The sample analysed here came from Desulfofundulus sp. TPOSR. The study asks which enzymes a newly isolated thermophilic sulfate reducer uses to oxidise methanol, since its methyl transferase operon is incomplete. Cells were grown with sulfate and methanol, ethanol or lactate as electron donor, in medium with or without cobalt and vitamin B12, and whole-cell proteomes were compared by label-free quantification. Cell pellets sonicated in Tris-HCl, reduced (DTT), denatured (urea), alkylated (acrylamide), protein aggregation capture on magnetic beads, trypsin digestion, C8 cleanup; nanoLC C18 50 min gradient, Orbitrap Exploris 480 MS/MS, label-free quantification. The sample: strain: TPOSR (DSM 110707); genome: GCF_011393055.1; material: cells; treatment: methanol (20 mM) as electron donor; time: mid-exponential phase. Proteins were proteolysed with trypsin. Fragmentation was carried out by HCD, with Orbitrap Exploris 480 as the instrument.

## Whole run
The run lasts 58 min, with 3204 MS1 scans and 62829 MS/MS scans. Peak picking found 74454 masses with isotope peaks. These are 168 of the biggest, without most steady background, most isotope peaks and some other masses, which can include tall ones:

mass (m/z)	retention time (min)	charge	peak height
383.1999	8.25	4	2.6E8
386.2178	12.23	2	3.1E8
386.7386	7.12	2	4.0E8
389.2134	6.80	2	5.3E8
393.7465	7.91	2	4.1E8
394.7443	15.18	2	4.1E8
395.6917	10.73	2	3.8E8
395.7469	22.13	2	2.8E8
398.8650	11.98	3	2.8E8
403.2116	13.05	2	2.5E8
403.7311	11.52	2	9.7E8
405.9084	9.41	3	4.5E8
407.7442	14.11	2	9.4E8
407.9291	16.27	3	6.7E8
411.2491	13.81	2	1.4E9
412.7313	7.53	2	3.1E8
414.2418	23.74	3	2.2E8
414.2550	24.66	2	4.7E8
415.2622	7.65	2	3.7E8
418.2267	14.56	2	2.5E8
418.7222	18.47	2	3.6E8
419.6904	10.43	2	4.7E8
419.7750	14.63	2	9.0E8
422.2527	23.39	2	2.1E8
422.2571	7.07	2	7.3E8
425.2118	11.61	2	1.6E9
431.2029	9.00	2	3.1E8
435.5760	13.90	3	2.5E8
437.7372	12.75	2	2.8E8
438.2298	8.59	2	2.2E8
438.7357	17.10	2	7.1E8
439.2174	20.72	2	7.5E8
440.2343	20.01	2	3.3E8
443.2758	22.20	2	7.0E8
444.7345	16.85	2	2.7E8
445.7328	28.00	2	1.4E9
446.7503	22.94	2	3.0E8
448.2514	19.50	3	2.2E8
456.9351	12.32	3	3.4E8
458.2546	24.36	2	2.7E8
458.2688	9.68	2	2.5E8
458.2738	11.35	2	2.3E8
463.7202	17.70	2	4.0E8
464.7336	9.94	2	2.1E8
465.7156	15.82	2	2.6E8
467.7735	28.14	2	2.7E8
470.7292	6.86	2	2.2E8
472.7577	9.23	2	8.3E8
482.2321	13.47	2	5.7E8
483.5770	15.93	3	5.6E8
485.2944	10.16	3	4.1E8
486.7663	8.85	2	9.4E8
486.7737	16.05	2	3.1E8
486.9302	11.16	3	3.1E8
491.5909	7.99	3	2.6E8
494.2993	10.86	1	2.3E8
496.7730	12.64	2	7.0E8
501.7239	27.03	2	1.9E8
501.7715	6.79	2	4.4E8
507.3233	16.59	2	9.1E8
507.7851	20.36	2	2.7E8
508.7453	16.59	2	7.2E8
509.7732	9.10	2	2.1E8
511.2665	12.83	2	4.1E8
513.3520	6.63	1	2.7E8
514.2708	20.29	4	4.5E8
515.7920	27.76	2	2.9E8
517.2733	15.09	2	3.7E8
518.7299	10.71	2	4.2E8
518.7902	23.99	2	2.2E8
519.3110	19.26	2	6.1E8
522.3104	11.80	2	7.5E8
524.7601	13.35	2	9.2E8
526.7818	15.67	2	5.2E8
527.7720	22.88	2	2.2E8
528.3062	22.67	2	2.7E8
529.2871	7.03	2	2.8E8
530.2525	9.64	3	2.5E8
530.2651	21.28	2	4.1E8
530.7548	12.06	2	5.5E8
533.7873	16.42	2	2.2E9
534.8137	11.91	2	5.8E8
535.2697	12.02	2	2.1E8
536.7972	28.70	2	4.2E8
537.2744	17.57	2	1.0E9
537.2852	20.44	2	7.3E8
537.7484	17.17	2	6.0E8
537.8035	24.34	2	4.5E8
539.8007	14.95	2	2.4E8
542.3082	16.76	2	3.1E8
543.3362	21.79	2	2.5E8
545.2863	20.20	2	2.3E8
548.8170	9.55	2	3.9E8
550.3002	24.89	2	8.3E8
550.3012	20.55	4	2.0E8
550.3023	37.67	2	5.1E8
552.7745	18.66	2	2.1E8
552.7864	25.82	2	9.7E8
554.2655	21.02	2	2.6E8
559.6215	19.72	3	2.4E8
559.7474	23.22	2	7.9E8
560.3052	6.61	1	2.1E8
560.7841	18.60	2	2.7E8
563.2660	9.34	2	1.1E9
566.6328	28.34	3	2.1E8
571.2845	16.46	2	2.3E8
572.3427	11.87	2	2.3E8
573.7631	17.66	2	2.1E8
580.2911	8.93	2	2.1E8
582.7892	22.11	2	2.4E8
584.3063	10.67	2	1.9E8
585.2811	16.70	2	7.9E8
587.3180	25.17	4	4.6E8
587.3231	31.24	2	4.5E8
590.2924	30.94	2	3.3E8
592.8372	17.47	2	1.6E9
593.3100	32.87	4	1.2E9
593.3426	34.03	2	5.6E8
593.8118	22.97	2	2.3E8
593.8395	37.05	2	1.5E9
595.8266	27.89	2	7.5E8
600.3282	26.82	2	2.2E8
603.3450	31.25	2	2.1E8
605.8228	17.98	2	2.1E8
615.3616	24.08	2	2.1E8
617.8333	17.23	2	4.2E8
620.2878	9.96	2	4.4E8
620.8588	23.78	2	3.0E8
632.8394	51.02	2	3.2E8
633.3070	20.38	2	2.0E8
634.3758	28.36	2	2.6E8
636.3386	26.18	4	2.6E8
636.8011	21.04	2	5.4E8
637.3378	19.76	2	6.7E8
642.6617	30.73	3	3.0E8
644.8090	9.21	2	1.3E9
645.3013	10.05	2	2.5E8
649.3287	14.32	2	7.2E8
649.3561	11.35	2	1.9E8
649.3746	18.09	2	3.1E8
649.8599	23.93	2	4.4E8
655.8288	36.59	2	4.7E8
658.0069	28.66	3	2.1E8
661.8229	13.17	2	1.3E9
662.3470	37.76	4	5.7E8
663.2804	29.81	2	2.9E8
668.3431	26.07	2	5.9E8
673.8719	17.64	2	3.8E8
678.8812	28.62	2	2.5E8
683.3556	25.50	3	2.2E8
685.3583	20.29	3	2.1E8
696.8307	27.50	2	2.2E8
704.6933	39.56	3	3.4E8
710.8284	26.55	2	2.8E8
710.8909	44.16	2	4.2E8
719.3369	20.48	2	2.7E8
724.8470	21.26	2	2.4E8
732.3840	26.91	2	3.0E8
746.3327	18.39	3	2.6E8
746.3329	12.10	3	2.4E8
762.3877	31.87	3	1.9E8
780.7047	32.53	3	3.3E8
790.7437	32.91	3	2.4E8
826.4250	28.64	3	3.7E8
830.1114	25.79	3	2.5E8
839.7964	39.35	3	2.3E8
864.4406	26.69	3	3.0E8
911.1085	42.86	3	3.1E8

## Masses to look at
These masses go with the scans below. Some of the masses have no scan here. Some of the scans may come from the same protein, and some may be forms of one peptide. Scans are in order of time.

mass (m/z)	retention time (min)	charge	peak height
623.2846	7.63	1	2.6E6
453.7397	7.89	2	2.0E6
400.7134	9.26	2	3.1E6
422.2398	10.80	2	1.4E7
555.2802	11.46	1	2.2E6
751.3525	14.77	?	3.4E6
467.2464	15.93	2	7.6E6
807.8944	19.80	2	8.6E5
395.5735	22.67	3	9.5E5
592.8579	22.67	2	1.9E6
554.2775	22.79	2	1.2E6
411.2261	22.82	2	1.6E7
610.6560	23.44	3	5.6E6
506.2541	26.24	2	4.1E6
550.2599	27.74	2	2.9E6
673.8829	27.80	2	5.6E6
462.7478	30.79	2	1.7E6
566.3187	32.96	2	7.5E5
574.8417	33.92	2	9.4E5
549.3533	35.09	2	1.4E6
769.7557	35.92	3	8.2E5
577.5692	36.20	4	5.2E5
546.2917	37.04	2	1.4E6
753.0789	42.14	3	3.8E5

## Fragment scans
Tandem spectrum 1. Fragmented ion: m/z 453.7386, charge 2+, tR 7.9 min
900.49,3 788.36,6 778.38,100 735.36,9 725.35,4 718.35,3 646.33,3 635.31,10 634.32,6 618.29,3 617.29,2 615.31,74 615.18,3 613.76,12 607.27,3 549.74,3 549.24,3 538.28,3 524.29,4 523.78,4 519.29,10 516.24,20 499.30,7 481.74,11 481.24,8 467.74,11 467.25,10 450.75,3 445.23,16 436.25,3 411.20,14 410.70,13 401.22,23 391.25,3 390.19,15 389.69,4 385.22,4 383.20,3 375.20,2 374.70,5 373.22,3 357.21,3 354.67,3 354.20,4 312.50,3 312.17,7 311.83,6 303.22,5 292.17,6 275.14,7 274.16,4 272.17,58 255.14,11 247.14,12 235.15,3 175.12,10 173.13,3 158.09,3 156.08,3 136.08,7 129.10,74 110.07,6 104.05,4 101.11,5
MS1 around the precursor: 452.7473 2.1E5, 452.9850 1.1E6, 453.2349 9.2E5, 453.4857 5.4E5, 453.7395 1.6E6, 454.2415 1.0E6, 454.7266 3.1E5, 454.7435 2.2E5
Fragment ions: 101.11 a1, 136.08 immonium Y, 158.09 y1-NH3, 175.12 y1, 255.14 y2-NH3, 272.17 y2, 274.16 b2-H2O, 275.14 b2-NH3, 292.17 b2, 373.22 b3-H2O, 383.20 y3-H2O, 401.22 y3, 445.23 p-NH3 2+, 516.24 y4, 615.31 y5, 617.29 b5-H2O, 635.31 b5, 778.38 y6
Assignment: KYVDEPR [very high]

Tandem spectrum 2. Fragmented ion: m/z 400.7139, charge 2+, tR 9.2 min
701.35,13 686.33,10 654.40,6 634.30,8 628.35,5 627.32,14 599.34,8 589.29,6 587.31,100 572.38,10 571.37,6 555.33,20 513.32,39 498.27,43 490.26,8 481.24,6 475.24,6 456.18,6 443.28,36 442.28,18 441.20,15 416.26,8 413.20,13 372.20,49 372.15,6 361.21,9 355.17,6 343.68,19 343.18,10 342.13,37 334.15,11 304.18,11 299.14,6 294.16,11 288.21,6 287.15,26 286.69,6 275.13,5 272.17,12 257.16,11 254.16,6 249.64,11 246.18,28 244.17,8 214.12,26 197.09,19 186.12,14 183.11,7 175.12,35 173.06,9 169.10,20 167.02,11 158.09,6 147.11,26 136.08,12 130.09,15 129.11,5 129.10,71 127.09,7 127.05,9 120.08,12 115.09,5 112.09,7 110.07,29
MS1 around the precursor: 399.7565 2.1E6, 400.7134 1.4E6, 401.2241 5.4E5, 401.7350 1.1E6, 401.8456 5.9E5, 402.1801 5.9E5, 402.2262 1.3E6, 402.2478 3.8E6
Fragment ions: 129.10 y1-H2O, 130.09 y1-NH3, 147.11 y1, 186.12 a2, 197.09 b2-NH3, 214.12 b2, 246.18 y2, 294.16 y5 2+, 342.13 int PED, 361.21 y3, 441.20 int PEDV, 456.18 int NPED, 490.26 y4, 587.31 y5, 701.35 y6
Assignment: VNPEDVK [very high]

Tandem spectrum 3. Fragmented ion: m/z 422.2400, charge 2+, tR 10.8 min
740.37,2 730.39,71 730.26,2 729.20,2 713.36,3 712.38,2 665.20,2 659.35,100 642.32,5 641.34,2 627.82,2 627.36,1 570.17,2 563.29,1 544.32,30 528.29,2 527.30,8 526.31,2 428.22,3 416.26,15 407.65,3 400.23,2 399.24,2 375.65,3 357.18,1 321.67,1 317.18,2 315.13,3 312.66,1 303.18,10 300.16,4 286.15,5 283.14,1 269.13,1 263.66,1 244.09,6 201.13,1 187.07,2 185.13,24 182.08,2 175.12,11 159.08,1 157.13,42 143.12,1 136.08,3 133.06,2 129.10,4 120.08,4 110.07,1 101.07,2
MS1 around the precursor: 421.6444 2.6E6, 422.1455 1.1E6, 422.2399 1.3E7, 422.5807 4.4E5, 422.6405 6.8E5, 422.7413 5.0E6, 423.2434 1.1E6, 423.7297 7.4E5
Fragment ions: 101.07 immonium Q, 157.13 a2, 159.08 int AD-CO, 175.12 y1, 185.13 b2, 187.07 int AD, 244.09 int DQ, 286.15 y2-NH3, 300.16 b3, 303.18 y2, 315.13 int ADQ, 321.67 y5-NH3 2+, 357.18 int DQI, 399.24 y3-NH3, 416.26 y3, 428.22 b4, 526.31 y4-H2O, 527.30 y4-NH3, 544.32 y4, 641.34 y5-H2O, 642.32 y5-NH3, 659.35 y5, 712.38 y6-H2O, 713.36 y6-NH3, 730.39 y6
Assignment: LADQIQR [very high]

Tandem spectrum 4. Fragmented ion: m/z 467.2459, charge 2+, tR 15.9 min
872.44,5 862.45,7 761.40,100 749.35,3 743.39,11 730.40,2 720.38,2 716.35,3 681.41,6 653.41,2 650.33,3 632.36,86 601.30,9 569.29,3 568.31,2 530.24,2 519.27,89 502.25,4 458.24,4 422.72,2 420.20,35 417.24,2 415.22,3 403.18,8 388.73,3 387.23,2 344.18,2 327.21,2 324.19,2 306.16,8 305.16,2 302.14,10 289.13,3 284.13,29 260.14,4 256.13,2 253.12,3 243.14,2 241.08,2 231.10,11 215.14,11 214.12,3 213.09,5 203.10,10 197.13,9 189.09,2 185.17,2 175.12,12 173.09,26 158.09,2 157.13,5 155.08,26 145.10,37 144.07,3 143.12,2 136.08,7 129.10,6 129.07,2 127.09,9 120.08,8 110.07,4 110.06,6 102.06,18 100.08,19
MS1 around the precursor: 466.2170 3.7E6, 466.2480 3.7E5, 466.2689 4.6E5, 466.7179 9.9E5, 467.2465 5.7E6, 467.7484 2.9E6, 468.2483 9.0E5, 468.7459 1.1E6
Fragment ions: 102.06 immonium E, 145.10 a2, 155.08 b2-H2O, 158.09 y1-NH3, 173.09 b2, 175.12 y1, 203.10 int TE-CO, 213.09 int TE-H2O, 214.12 int VN, 215.14 int EI-CO, 231.10 int TE, 243.14 int EI, 260.14 y4 2+, 284.13 b3-H2O, 289.13 y2-NH3, 302.14 b3, 306.16 y2, 327.21 int IVN, 344.18 int TEI, 387.23 a4, 403.18 y3-NH3, 415.22 b4, 420.20 y3, 422.72 y7-H2O 2+, 458.24 p-H2O 2+, 502.25 y4-NH3, 519.27 y4, 632.36 y5, 743.39 y6-H2O, 761.40 y6, 862.45 y7
Assignment: ATEIVNMR [very high]

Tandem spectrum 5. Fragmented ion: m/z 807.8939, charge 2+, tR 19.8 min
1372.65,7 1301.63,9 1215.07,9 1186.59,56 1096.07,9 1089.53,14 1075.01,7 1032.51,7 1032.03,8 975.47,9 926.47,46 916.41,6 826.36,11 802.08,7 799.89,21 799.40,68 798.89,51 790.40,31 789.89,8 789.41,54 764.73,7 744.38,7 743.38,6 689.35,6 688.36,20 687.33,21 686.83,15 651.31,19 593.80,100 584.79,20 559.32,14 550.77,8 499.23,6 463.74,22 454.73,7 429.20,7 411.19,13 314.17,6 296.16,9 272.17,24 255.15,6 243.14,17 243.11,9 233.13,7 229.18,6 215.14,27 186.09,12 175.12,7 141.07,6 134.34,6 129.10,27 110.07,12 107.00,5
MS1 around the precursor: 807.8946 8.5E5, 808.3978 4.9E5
Fragment ions: 110.07 immonium H, 175.12 y1, 215.14 a2, 243.14 b2, 255.15 y2-NH3, 272.17 y2, 296.16 b3-H2O, 314.17 b3, 411.19 b4-H2O, 429.20 b4, 454.73 y8-H2O 2+, 463.74 y8 2+, 499.23 int PYHT, 559.32 y5, 584.79 y10-H2O 2+, 593.80 y10 2+, 651.31 y11 2+, 686.83 y12 2+, 687.33 y12 2+ isotope, 688.36 y6, 743.38 y13 2+, 789.41 y7, 798.89 p-H2O 2+, 799.40 p-H2O 2+ isotope, 826.36 b7, 926.47 y8, 1089.53 y9, 1186.59 y10, 1301.63 y11, 1372.65 y12
Assignment: ELADPYHTESSIPR [very high]

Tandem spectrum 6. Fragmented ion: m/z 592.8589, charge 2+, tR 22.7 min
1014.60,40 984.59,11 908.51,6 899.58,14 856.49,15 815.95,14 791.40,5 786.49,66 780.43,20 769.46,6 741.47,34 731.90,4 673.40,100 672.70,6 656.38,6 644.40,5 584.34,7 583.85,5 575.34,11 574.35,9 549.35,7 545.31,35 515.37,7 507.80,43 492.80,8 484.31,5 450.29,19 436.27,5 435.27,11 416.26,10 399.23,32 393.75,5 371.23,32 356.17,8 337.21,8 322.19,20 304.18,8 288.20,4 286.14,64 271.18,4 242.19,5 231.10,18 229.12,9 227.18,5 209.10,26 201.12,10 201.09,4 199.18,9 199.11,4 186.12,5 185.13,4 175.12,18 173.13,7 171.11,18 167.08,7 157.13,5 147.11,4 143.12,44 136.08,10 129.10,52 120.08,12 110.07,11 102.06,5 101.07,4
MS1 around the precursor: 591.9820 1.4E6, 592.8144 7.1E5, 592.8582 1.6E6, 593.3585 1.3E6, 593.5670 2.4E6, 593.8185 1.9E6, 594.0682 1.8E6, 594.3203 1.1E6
Fragment ions: 101.07 immonium Q, 102.06 immonium E, 143.12 a2, 171.11 b2, 175.12 y1, 199.18 int LI-CO, 201.12 int ID-CO, 227.18 int LI, 229.12 int ID, 242.19 int IK, 271.18 y2-NH3, 286.14 b3, 288.20 y2, 337.21 y5 2+, 371.23 a4, 393.75 y6 2+, 399.23 b4, 416.26 y3, 450.29 y7 2+, 507.80 y8 2+, 545.31 y4, 583.85 p-H2O 2+, 584.34 p-NH3 2+, 656.38 y5-NH3, 673.40 y5, 786.49 y6, 899.58 y7, 1014.60 y8
Assignment: GIDLIKEQIR [very high]

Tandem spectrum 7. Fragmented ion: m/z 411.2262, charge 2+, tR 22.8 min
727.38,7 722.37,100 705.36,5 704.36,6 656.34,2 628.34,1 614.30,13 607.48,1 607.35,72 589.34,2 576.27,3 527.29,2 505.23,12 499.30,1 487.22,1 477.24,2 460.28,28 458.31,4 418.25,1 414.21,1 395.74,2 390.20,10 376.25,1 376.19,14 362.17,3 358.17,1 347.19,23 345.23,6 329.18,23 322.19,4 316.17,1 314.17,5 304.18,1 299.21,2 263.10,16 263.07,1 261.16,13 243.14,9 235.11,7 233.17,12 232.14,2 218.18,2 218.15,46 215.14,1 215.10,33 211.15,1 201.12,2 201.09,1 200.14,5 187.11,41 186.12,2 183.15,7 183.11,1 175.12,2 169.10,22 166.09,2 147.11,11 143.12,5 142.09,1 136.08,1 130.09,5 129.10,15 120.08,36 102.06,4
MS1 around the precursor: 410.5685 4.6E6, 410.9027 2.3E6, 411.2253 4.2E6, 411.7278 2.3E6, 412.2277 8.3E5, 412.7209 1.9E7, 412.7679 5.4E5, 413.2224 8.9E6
Fragment ions: 102.06 immonium E, 120.08 immonium F, 129.10 y1-H2O, 130.09 y1-NH3, 147.11 y1, 187.11 a2, 200.14 y2-H2O, 201.09 int EA, 201.12 y2-NH3, 215.10 b2, 215.14 int LE-CO, 218.15 y2, 233.17 int FL-CO, 235.11 int DF-CO, 243.14 int LE, 261.16 int FL, 263.10 int DF, 304.18 y5 2+, 314.17 int LEA, 329.18 y3-H2O, 347.19 y3, 362.17 b3, 376.19 int DFL, 390.20 int FLE, 460.28 y4, 505.23 int DFLE, 589.34 y5-H2O, 607.35 y5, 704.36 y6-H2O, 722.37 y6
Assignment: VDFLEAK [very high]

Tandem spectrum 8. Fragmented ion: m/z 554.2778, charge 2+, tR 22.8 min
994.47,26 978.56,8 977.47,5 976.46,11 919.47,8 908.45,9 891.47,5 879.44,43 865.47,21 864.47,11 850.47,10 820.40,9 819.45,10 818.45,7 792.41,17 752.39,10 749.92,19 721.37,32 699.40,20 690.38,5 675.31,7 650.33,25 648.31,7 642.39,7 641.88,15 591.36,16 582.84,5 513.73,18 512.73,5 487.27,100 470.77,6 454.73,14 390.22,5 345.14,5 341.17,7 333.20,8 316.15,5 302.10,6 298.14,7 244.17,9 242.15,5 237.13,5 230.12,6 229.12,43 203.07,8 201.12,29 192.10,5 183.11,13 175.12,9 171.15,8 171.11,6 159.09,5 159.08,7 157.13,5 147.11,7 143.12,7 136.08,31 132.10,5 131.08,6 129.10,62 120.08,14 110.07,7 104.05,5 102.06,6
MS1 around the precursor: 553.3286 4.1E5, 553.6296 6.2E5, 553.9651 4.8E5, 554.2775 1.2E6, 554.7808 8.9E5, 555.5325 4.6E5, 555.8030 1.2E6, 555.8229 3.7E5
Fragment ions: 129.10 y1-H2O, 131.08 int SA-CO, 136.08 immonium Y, 147.11 y1, 159.08 int SA, 159.09 immonium W, 201.12 a2, 203.07 int DS, 229.12 b2, 230.12 int SAA, 298.14 b3-H2O, 316.15 b3, 333.20 y2, 345.14 int DSAA, 390.22 y3, 487.27 y4, 650.33 y5, 721.37 y6, 792.41 y7, 879.44 y8, 976.46 y9-H2O, 994.47 y9
Assignment: LDSAAYPGWK [very high]

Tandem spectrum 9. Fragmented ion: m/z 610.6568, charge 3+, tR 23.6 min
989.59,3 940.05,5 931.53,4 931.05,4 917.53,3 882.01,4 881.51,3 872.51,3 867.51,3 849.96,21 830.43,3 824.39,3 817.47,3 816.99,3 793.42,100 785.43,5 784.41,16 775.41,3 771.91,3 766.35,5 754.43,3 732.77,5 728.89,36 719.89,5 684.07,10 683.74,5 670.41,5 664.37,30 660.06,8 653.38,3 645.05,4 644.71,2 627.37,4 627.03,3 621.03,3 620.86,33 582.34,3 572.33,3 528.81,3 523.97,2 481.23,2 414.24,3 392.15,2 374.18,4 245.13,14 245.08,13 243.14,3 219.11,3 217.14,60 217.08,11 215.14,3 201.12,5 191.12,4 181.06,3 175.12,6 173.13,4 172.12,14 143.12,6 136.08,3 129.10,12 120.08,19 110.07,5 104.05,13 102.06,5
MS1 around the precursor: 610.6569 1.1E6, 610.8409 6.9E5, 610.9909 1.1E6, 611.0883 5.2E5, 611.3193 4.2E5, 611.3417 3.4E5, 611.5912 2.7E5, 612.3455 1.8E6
Fragment ions: 102.06 immonium E, 104.05 immonium M, 175.12 y1, 215.14 int LT, 217.08 int ES, 217.14 a2, 243.14 int IE, 245.13 b2, 374.18 b3, 528.81 y9 2+, 572.33 y10 2+, 620.86 y11 2+, 653.38 y5-NH3, 664.37 y12 2+, 670.41 y5, 719.89 y13-H2O 2+, 728.89 y13 2+, 754.43 y6-NH3, 784.41 y14-H2O 2+, 793.42 y14 2+, 849.96 y15 2+, 867.51 y7-NH3
Assignment: MIEESPSTALTPELRR [very high]

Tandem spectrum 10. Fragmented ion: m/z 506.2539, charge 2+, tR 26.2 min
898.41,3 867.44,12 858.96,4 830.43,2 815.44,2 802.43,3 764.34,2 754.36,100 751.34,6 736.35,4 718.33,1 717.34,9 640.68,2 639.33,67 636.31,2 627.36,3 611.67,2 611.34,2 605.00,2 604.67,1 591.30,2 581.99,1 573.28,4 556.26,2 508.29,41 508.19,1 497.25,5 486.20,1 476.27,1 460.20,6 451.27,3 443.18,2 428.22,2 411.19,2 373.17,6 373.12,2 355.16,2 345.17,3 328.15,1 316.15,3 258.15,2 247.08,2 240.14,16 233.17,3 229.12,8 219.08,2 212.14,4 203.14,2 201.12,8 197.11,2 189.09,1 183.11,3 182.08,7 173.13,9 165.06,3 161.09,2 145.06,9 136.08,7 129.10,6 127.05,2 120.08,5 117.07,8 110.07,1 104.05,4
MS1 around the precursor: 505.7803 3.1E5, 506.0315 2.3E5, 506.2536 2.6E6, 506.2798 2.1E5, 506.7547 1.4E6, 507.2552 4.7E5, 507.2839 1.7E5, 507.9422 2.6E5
Fragment ions: 104.05 immonium M, 117.07 a2, 127.05 b2-H2O, 136.08 immonium Y, 145.06 b2, 173.13 int SL-CO, 182.08 y1, 183.11 int SL-H2O, 201.12 int SL, 219.08 int DM-CO, 229.12 int LD, 240.14 b3-H2O, 247.08 int DM, 258.15 b3, 316.15 int SLD, 345.17 int MGR, 355.16 b4-H2O, 373.17 b4, 451.27 y3, 460.20 int DMGR, 486.20 b5-H2O, 497.25 p-H2O 2+, 508.29 y4, 639.33 y5, 717.34 b7, 736.35 y6-H2O, 754.36 y6, 802.43 a8, 830.43 b8, 867.44 y7
Assignment: GSLDMGRIY [very high]

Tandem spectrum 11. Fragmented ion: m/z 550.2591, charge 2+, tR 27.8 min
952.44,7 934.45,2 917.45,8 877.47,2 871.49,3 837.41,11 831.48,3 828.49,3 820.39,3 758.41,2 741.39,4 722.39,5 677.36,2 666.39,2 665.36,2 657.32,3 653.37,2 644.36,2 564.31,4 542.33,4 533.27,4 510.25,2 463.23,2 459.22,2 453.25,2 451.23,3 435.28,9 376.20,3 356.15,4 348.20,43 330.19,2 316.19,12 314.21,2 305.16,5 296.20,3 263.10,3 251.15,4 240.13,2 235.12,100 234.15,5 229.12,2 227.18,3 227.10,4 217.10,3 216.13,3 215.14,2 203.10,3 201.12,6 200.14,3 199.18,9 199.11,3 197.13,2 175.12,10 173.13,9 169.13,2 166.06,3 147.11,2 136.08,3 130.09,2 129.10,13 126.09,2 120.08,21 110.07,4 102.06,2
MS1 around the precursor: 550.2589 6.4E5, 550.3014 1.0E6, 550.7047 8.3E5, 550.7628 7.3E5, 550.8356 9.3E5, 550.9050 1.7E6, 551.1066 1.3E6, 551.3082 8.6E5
Fragment ions: 102.06 immonium E, 120.08 immonium F, 175.12 y1, 263.10 b2, 451.23 y3, 564.31 y4, 665.36 y5, 722.39 y6, 820.39 y7-NH3, 837.41 y7, 952.44 y8
Assignment: FDDGTLFER [very high]

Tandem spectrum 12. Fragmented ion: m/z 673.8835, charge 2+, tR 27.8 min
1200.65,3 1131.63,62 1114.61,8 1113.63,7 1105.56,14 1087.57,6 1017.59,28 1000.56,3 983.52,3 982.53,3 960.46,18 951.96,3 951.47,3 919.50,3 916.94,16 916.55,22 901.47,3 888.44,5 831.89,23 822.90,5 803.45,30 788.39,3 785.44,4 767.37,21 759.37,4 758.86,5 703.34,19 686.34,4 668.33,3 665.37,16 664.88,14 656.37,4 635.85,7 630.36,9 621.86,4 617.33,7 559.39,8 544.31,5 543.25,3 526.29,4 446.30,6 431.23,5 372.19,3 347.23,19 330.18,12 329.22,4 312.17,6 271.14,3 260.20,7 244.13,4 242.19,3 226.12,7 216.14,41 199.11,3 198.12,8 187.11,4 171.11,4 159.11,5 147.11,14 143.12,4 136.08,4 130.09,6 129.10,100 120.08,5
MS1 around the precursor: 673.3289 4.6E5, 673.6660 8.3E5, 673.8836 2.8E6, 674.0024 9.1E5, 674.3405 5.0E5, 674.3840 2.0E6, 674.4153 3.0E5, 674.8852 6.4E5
Fragment ions: 129.10 y1-H2O, 130.09 y1-NH3, 147.11 y1, 159.11 int VS-CO, 187.11 int VS, 198.12 b2-H2O, 199.11 b2-NH3, 216.14 b2, 242.19 y2-H2O, 260.20 y2, 312.17 b3-H2O, 329.22 y3-H2O, 330.18 b3, 347.23 y3, 431.23 b4, 446.30 y4, 526.29 b5-H2O, 544.31 b5, 559.39 y5, 621.86 y11-NH3 2+, 630.36 y11 2+, 664.88 p-H2O 2+, 665.37 p-NH3 2+, 785.44 y7-H2O, 788.39 b7, 803.45 y7, 901.47 b8, 916.55 y8, 982.53 b9-H2O, 983.52 b9-NH3, 1000.56 y9-NH3, 1017.59 y9, 1087.57 b10, 1113.63 y10-H2O, 1114.61 y10-NH3, 1131.63 y10, 1200.65 b11
Assignment: SKNTIEDLVSLK [very high]

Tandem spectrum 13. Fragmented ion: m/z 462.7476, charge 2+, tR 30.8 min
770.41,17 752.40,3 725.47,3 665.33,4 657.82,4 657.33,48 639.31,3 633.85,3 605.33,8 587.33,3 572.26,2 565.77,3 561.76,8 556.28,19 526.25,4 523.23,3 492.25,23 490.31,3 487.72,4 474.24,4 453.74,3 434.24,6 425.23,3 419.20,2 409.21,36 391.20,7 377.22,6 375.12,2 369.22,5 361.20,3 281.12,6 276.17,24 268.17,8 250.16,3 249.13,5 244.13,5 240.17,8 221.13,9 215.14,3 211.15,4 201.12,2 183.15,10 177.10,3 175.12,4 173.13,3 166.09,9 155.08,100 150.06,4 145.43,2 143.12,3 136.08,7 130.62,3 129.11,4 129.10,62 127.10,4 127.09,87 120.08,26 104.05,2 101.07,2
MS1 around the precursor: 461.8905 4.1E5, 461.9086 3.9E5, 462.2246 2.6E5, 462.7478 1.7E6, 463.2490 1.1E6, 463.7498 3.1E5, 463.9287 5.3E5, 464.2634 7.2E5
Fragment ions: 120.08 immonium F, 127.09 a2, 155.08 b2, 166.09 y1, 183.15 int PI-CO, 211.15 int PI, 215.14 int IT, 221.13 int TF-CO, 240.17 a3, 244.13 int KD, 249.13 int TF, 250.16 b3-H2O, 268.17 b3, 276.17 int FK, 281.12 y2, 369.22 b4, 377.22 int TFK, 391.20 y3-H2O, 409.21 y3, 425.23 y7-H2O 2+, 434.24 y7 2+, 453.74 p-H2O 2+, 490.31 int ITFK, 492.25 int TFKD, 556.28 y4, 639.31 y5-H2O, 657.33 y5, 752.40 y6-H2O, 770.41 y6
Assignment: GPITFKDF [very high]

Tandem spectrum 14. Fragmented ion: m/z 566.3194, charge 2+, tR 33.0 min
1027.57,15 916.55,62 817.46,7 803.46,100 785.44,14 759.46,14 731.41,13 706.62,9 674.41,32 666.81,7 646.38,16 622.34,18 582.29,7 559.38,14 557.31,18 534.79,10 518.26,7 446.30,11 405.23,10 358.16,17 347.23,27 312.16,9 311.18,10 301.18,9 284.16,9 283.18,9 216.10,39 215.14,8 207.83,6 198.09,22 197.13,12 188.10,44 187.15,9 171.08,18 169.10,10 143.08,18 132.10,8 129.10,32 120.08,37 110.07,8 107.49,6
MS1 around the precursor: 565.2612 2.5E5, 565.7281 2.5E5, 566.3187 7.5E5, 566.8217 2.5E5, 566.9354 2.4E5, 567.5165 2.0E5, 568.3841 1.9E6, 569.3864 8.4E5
Against scan 12, this peptide measures about 215.13 Da lighter. Shared peaks include scan 12's y3, y4, y5, y7 and y8. Moved by the same mass: that scan's b4 to 216.10 (b2 here).
Fragment ions: 129.10 y1-H2O, 187.15 int TI-CO, 188.10 a2, 197.13 int TI-H2O, 198.09 b2-H2O, 215.14 int TI, 216.10 b2, 311.18 b3-H2O, 312.16 b3-NH3, 347.23 y3, 358.16 int IED, 446.30 y4, 557.31 p-H2O 2+, 559.38 y5, 674.41 y6, 785.44 y7-H2O, 803.46 y7, 916.55 y8
Assignment: NTIEDLVSLK [very high]

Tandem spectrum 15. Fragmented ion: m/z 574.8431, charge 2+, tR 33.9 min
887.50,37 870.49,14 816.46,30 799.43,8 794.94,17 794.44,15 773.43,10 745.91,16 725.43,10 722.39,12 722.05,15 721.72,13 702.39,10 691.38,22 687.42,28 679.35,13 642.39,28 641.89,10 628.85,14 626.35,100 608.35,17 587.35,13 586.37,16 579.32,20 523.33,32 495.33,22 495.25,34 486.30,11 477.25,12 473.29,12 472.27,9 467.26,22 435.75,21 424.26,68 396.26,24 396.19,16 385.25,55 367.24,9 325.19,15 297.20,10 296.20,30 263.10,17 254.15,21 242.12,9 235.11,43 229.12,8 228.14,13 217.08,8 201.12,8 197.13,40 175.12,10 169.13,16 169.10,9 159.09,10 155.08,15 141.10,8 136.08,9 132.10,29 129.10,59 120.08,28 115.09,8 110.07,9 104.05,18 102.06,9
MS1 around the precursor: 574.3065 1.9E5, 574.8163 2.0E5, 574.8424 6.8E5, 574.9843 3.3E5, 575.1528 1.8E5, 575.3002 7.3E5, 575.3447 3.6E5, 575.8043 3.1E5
Fragment ions: 132.10 y1, 228.14 b3, 242.12 int PGS, 254.15 int GVP, 296.20 int VPV, 297.20 a4, 325.19 b4, 367.24 y4-H2O, 385.25 y4, 396.19 int PGSPG, 396.26 a5, 424.26 b5, 472.27 y5, 495.33 a6, 523.33 b6, 608.35 y7-H2O, 626.35 y7, 725.43 y8
Assignment: AGVPVVPGSPGVL [very high]

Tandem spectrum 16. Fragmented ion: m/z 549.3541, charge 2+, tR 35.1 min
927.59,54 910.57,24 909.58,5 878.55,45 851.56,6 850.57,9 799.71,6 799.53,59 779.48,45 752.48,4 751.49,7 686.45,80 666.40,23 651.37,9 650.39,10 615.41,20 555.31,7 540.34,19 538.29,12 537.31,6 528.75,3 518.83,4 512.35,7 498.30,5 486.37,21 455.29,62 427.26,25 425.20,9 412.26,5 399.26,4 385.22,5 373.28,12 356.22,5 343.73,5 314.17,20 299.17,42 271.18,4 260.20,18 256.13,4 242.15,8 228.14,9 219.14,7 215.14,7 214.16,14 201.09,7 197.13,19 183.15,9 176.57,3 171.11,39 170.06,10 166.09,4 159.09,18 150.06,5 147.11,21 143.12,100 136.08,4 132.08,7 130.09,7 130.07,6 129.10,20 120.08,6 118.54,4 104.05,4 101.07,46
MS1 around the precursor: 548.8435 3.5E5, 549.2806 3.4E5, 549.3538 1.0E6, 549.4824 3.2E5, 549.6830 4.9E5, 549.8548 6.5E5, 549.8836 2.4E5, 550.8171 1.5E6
Fragment ions: 101.07 immonium Q, 129.10 y1-H2O, 130.09 y1-NH3, 143.12 a2, 147.11 y1, 171.11 b2, 201.09 int AE, 214.16 int QI-CO, 228.14 int VQ, 242.15 int QI, 260.20 y2, 271.18 a3, 299.17 b3, 314.17 int IAE, 343.73 y6 2+, 373.28 y3, 412.26 b4, 427.26 int IAEL, 455.29 y8-H2O 2+, 486.37 y4, 540.34 p-H2O 2+, 615.41 y5, 686.45 y6, 799.53 y7, 909.58 y8-H2O, 927.59 y8
Assignment: AVQIAELLIK [very high]

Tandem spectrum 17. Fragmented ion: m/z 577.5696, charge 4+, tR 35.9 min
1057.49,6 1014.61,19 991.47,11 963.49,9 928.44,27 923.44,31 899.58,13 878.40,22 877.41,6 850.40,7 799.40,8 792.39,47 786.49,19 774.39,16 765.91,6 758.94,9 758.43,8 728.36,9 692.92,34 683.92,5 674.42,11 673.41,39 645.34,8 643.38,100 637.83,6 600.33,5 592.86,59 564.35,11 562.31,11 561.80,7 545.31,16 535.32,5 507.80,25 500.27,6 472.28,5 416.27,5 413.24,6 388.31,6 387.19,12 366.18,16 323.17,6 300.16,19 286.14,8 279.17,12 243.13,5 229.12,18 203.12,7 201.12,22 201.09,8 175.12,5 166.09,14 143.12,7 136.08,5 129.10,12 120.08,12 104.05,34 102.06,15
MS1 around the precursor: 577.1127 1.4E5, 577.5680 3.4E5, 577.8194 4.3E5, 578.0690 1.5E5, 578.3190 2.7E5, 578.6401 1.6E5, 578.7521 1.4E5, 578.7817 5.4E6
Relative to scan 6, this peptide measures about 1122.55 Da heavier. Shared peaks include scan 6's y1, y3, y4, y5, y6, y7, y8 and y8 2+.
Fragment ions: 102.06 immonium E, 104.05 immonium M, 175.12 y1, 201.12 a2, 229.12 b2, 286.14 int GID, 323.17 b6-H2O 2+, 366.18 b3, 387.19 int TGID, 416.27 y3, 507.80 y8 2+, 545.31 y4, 562.31 b5, 564.35 y9 2+, 592.86 y10 2+, 643.38 y11 2+, 645.34 b6-H2O, 673.41 y5, 683.92 y12-H2O 2+, 692.92 y12 2+, 758.43 y13 2+, 758.94 y13 2+ isotope, 774.39 b7-H2O, 786.49 y6, 792.39 b7, 899.58 y7, 923.44 b8, 1014.61 y8
Assignment: VEHPVTEMVTGIDLIKEQIR [very high]

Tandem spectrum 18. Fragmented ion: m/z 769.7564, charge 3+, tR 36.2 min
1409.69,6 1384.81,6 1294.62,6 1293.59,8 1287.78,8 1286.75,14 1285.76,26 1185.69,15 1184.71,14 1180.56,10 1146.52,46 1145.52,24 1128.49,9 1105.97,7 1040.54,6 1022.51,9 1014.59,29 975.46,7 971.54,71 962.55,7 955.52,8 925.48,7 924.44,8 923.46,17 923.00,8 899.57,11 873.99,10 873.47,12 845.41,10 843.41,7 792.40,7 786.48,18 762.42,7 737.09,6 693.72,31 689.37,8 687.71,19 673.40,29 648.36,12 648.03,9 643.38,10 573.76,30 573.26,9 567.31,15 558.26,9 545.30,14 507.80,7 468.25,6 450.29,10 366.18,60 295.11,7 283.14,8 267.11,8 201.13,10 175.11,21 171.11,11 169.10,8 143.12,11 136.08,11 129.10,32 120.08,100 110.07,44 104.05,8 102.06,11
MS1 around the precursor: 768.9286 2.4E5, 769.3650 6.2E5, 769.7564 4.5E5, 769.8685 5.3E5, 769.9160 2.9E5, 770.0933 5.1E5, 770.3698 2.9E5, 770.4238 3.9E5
The same neutral mass as scan 17, at another charge and at about the same time. The peaks in common include scan 17's b7, y4, y5, y6, y7, y8, y8 2+ and y11 2+.
Fragment ions: 102.06 immonium E, 104.05 immonium M, 110.07 immonium H, 143.12 int GI-CO, 171.11 int GI, 201.13 a2, 267.11 int EH, 366.18 b3, 450.29 y7 2+, 507.80 y8 2+, 545.30 y4, 558.26 int PVTEM, 643.38 y11 2+, 648.03 y17 3+, 648.36 y17 3+ isotope, 673.40 y5, 693.72 y18 3+, 786.48 y6, 792.40 b7, 873.47 y15 2+, 899.57 y7, 923.00 y16 2+, 962.55 y17-H2O 2+, 971.54 y17 2+, 1014.59 y8, 1022.51 b9, 1180.56 b11, 1184.71 y10, 1285.76 y11, 1384.81 y12
Assignment: VEHPVTEMVTGIDLIKEQIR [very high]

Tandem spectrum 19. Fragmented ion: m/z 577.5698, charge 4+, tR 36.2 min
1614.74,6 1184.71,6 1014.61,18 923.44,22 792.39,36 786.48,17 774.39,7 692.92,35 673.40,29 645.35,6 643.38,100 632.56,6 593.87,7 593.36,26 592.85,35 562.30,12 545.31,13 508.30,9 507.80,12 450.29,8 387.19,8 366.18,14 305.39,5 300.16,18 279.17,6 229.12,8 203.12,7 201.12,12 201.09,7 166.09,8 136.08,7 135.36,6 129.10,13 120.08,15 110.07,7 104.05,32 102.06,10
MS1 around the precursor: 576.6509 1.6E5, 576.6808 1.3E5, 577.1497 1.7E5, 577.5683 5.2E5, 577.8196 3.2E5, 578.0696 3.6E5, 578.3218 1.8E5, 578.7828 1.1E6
The same precursor as scan 17 and at about the same time. The peaks in common include scan 17's y4, y5, y6, y8, y8 2+, y10 2+, y11 2+ and y12 2+.
Fragment ions: 102.06 immonium E, 104.05 immonium M, 110.07 immonium H, 201.12 a2, 229.12 b2, 366.18 b3, 387.19 int TGID, 450.29 y7 2+, 507.80 y8 2+, 545.31 y4, 562.30 b5, 592.85 y10 2+, 643.38 y11 2+, 645.35 b6-H2O, 673.40 y5, 692.92 y12 2+, 774.39 b7-H2O, 786.48 y6, 792.39 b7, 923.44 b8, 1014.61 y8, 1184.71 y10
Assignment: VEHPVTEMVTGIDLIKEQIR [very high]

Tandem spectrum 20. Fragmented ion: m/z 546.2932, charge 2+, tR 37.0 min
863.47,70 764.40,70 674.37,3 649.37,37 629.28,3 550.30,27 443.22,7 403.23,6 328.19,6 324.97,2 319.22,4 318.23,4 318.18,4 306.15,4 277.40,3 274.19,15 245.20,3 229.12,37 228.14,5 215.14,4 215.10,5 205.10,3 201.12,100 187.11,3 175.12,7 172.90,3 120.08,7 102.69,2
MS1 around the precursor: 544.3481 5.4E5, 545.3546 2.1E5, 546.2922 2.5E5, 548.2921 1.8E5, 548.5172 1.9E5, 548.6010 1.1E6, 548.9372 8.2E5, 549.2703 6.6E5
Fragment ions: 120.08 immonium F, 175.12 y1, 201.12 a2, 215.10 int VD, 229.12 b2, 274.19 y2, 328.19 b3, 403.23 y3, 443.22 b4, 550.30 y4, 649.37 y5, 764.40 y6, 863.47 y7
Assignment: DIVDVFEVR [very high]

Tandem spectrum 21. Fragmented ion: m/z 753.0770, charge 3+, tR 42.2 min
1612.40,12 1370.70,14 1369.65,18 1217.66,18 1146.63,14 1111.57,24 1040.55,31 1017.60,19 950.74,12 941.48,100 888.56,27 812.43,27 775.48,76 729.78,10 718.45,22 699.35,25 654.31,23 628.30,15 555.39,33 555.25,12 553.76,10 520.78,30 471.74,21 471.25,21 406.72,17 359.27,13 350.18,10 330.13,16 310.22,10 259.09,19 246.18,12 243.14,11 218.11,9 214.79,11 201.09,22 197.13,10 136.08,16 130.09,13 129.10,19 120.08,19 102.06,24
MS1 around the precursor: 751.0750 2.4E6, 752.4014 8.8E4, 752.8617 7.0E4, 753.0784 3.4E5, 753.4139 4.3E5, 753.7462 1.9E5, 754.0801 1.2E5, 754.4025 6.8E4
Fragment ions: 102.06 immonium E, 129.10 y1-H2O, 130.09 y1-NH3, 136.08 immonium Y, 197.13 int PV, 201.09 int EA, 243.14 int LE, 246.18 y2, 259.09 int EE, 310.22 int PVL, 330.13 int AEE, 350.18 b6 2+, 359.27 y3, 406.72 b7 2+, 471.25 b8 2+, 520.78 b9 2+, 555.39 y5, 628.30 b5, 699.35 b6, 718.45 y6, 775.48 y7, 812.43 b7, 888.56 y8, 941.48 b8, 1017.60 y9, 1040.55 b9, 1111.57 b10, 1146.63 y10, 1217.66 y11, 1369.65 b12
Assignment: RDVQEALEVAEEIGYPVLVK [very high]

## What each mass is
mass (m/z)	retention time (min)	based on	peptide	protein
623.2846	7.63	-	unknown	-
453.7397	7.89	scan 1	KYVDEPR	Biotin carboxylase (A0A1M6GLE0)
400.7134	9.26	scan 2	VNPEDVK	asd
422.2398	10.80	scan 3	LADQIQR	DNA-binding transcriptional regulator, GntR family (A0A1M6CUF7)
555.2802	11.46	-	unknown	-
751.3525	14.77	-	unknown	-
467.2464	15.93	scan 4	ATEIVNMR	cobQ
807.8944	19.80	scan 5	ELADPYHTESSIPR	cobQ
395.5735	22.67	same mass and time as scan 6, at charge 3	GIDLIKEQIR	Biotin carboxylase (A0A1M6GLE0)
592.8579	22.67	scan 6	GIDLIKEQIR	Biotin carboxylase (A0A1M6GLE0)
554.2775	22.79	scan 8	LDSAAYPGWK	Biotin carboxylase (A0A1M6GLE0)
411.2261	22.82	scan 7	VDFLEAK	cobQ
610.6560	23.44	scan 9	MIEESPSTALTPELRR	Biotin carboxylase (A0A1M6GLE0)
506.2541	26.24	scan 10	GSLDMGRIY	cobQ
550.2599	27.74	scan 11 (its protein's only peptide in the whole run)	FDDGTLFER	Flagellar Assembly Protein A N-terminal region domain-containing protein (A0A1M6EZ79) (rests on one peptide)
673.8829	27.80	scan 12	SKNTIEDLVSLK	cobQ
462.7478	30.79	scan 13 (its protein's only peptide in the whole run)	GPITFKDF	SAM-dependent methyltransferase, MidA family (A0A1M6J5F2) (rests on one peptide)
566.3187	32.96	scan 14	NTIEDLVSLK	cobQ
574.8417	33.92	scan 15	AGVPVVPGSPGVL	Biotin carboxylase (A0A1M6GLE0)
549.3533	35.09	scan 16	AVQIAELLIK	asd
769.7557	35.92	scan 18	VEHPVTEMVTGIDLIKEQIR	Biotin carboxylase (A0A1M6GLE0)
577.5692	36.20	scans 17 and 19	VEHPVTEMVTGIDLIKEQIR	Biotin carboxylase (A0A1M6GLE0)
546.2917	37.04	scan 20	DIVDVFEVR	DNA-binding transcriptional regulator, GntR family (A0A1M6CUF7)
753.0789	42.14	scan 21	RDVQEALEVAEEIGYPVLVK	Biotin carboxylase (A0A1M6GLE0)

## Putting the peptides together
- Scans 1, 6, 8, 9, 15, 17, 18, 19 and 21: 7 peptides of Biotin carboxylase (SAMN02745219_01776, A0A1M6GLE0, Desulfofundulus thermosubterraneus). These scans cover residues 126-158, 201-207, 238-253, 295-314 and 368-377 of its 448 residues.
- Scans 2 and 16: 2 peptides of Aspartate-semialdehyde dehydrogenase (asd, A0A1M6B6U7, Desulfofundulus thermosubterraneus). These scans cover residues 109-115 and 321-330 of its 338 residues.
- Scans 3 and 20: 2 peptides of DNA-binding transcriptional regulator, GntR family (SAMN02745219_00758, A0A1M6CUF7, Desulfofundulus thermosubterraneus). These scans cover residues 86-94 and 162-168 of its 226 residues.
- Scans 4, 5, 7, 10, 12 and 14: 6 peptides of Cobyric acid synthase (cobQ, A0A1M6B9Z4, Desulfofundulus thermosubterraneus). These scans cover residues 146-153, 211-217, 303-314, 345-358 and 497-505 of its 523 residues.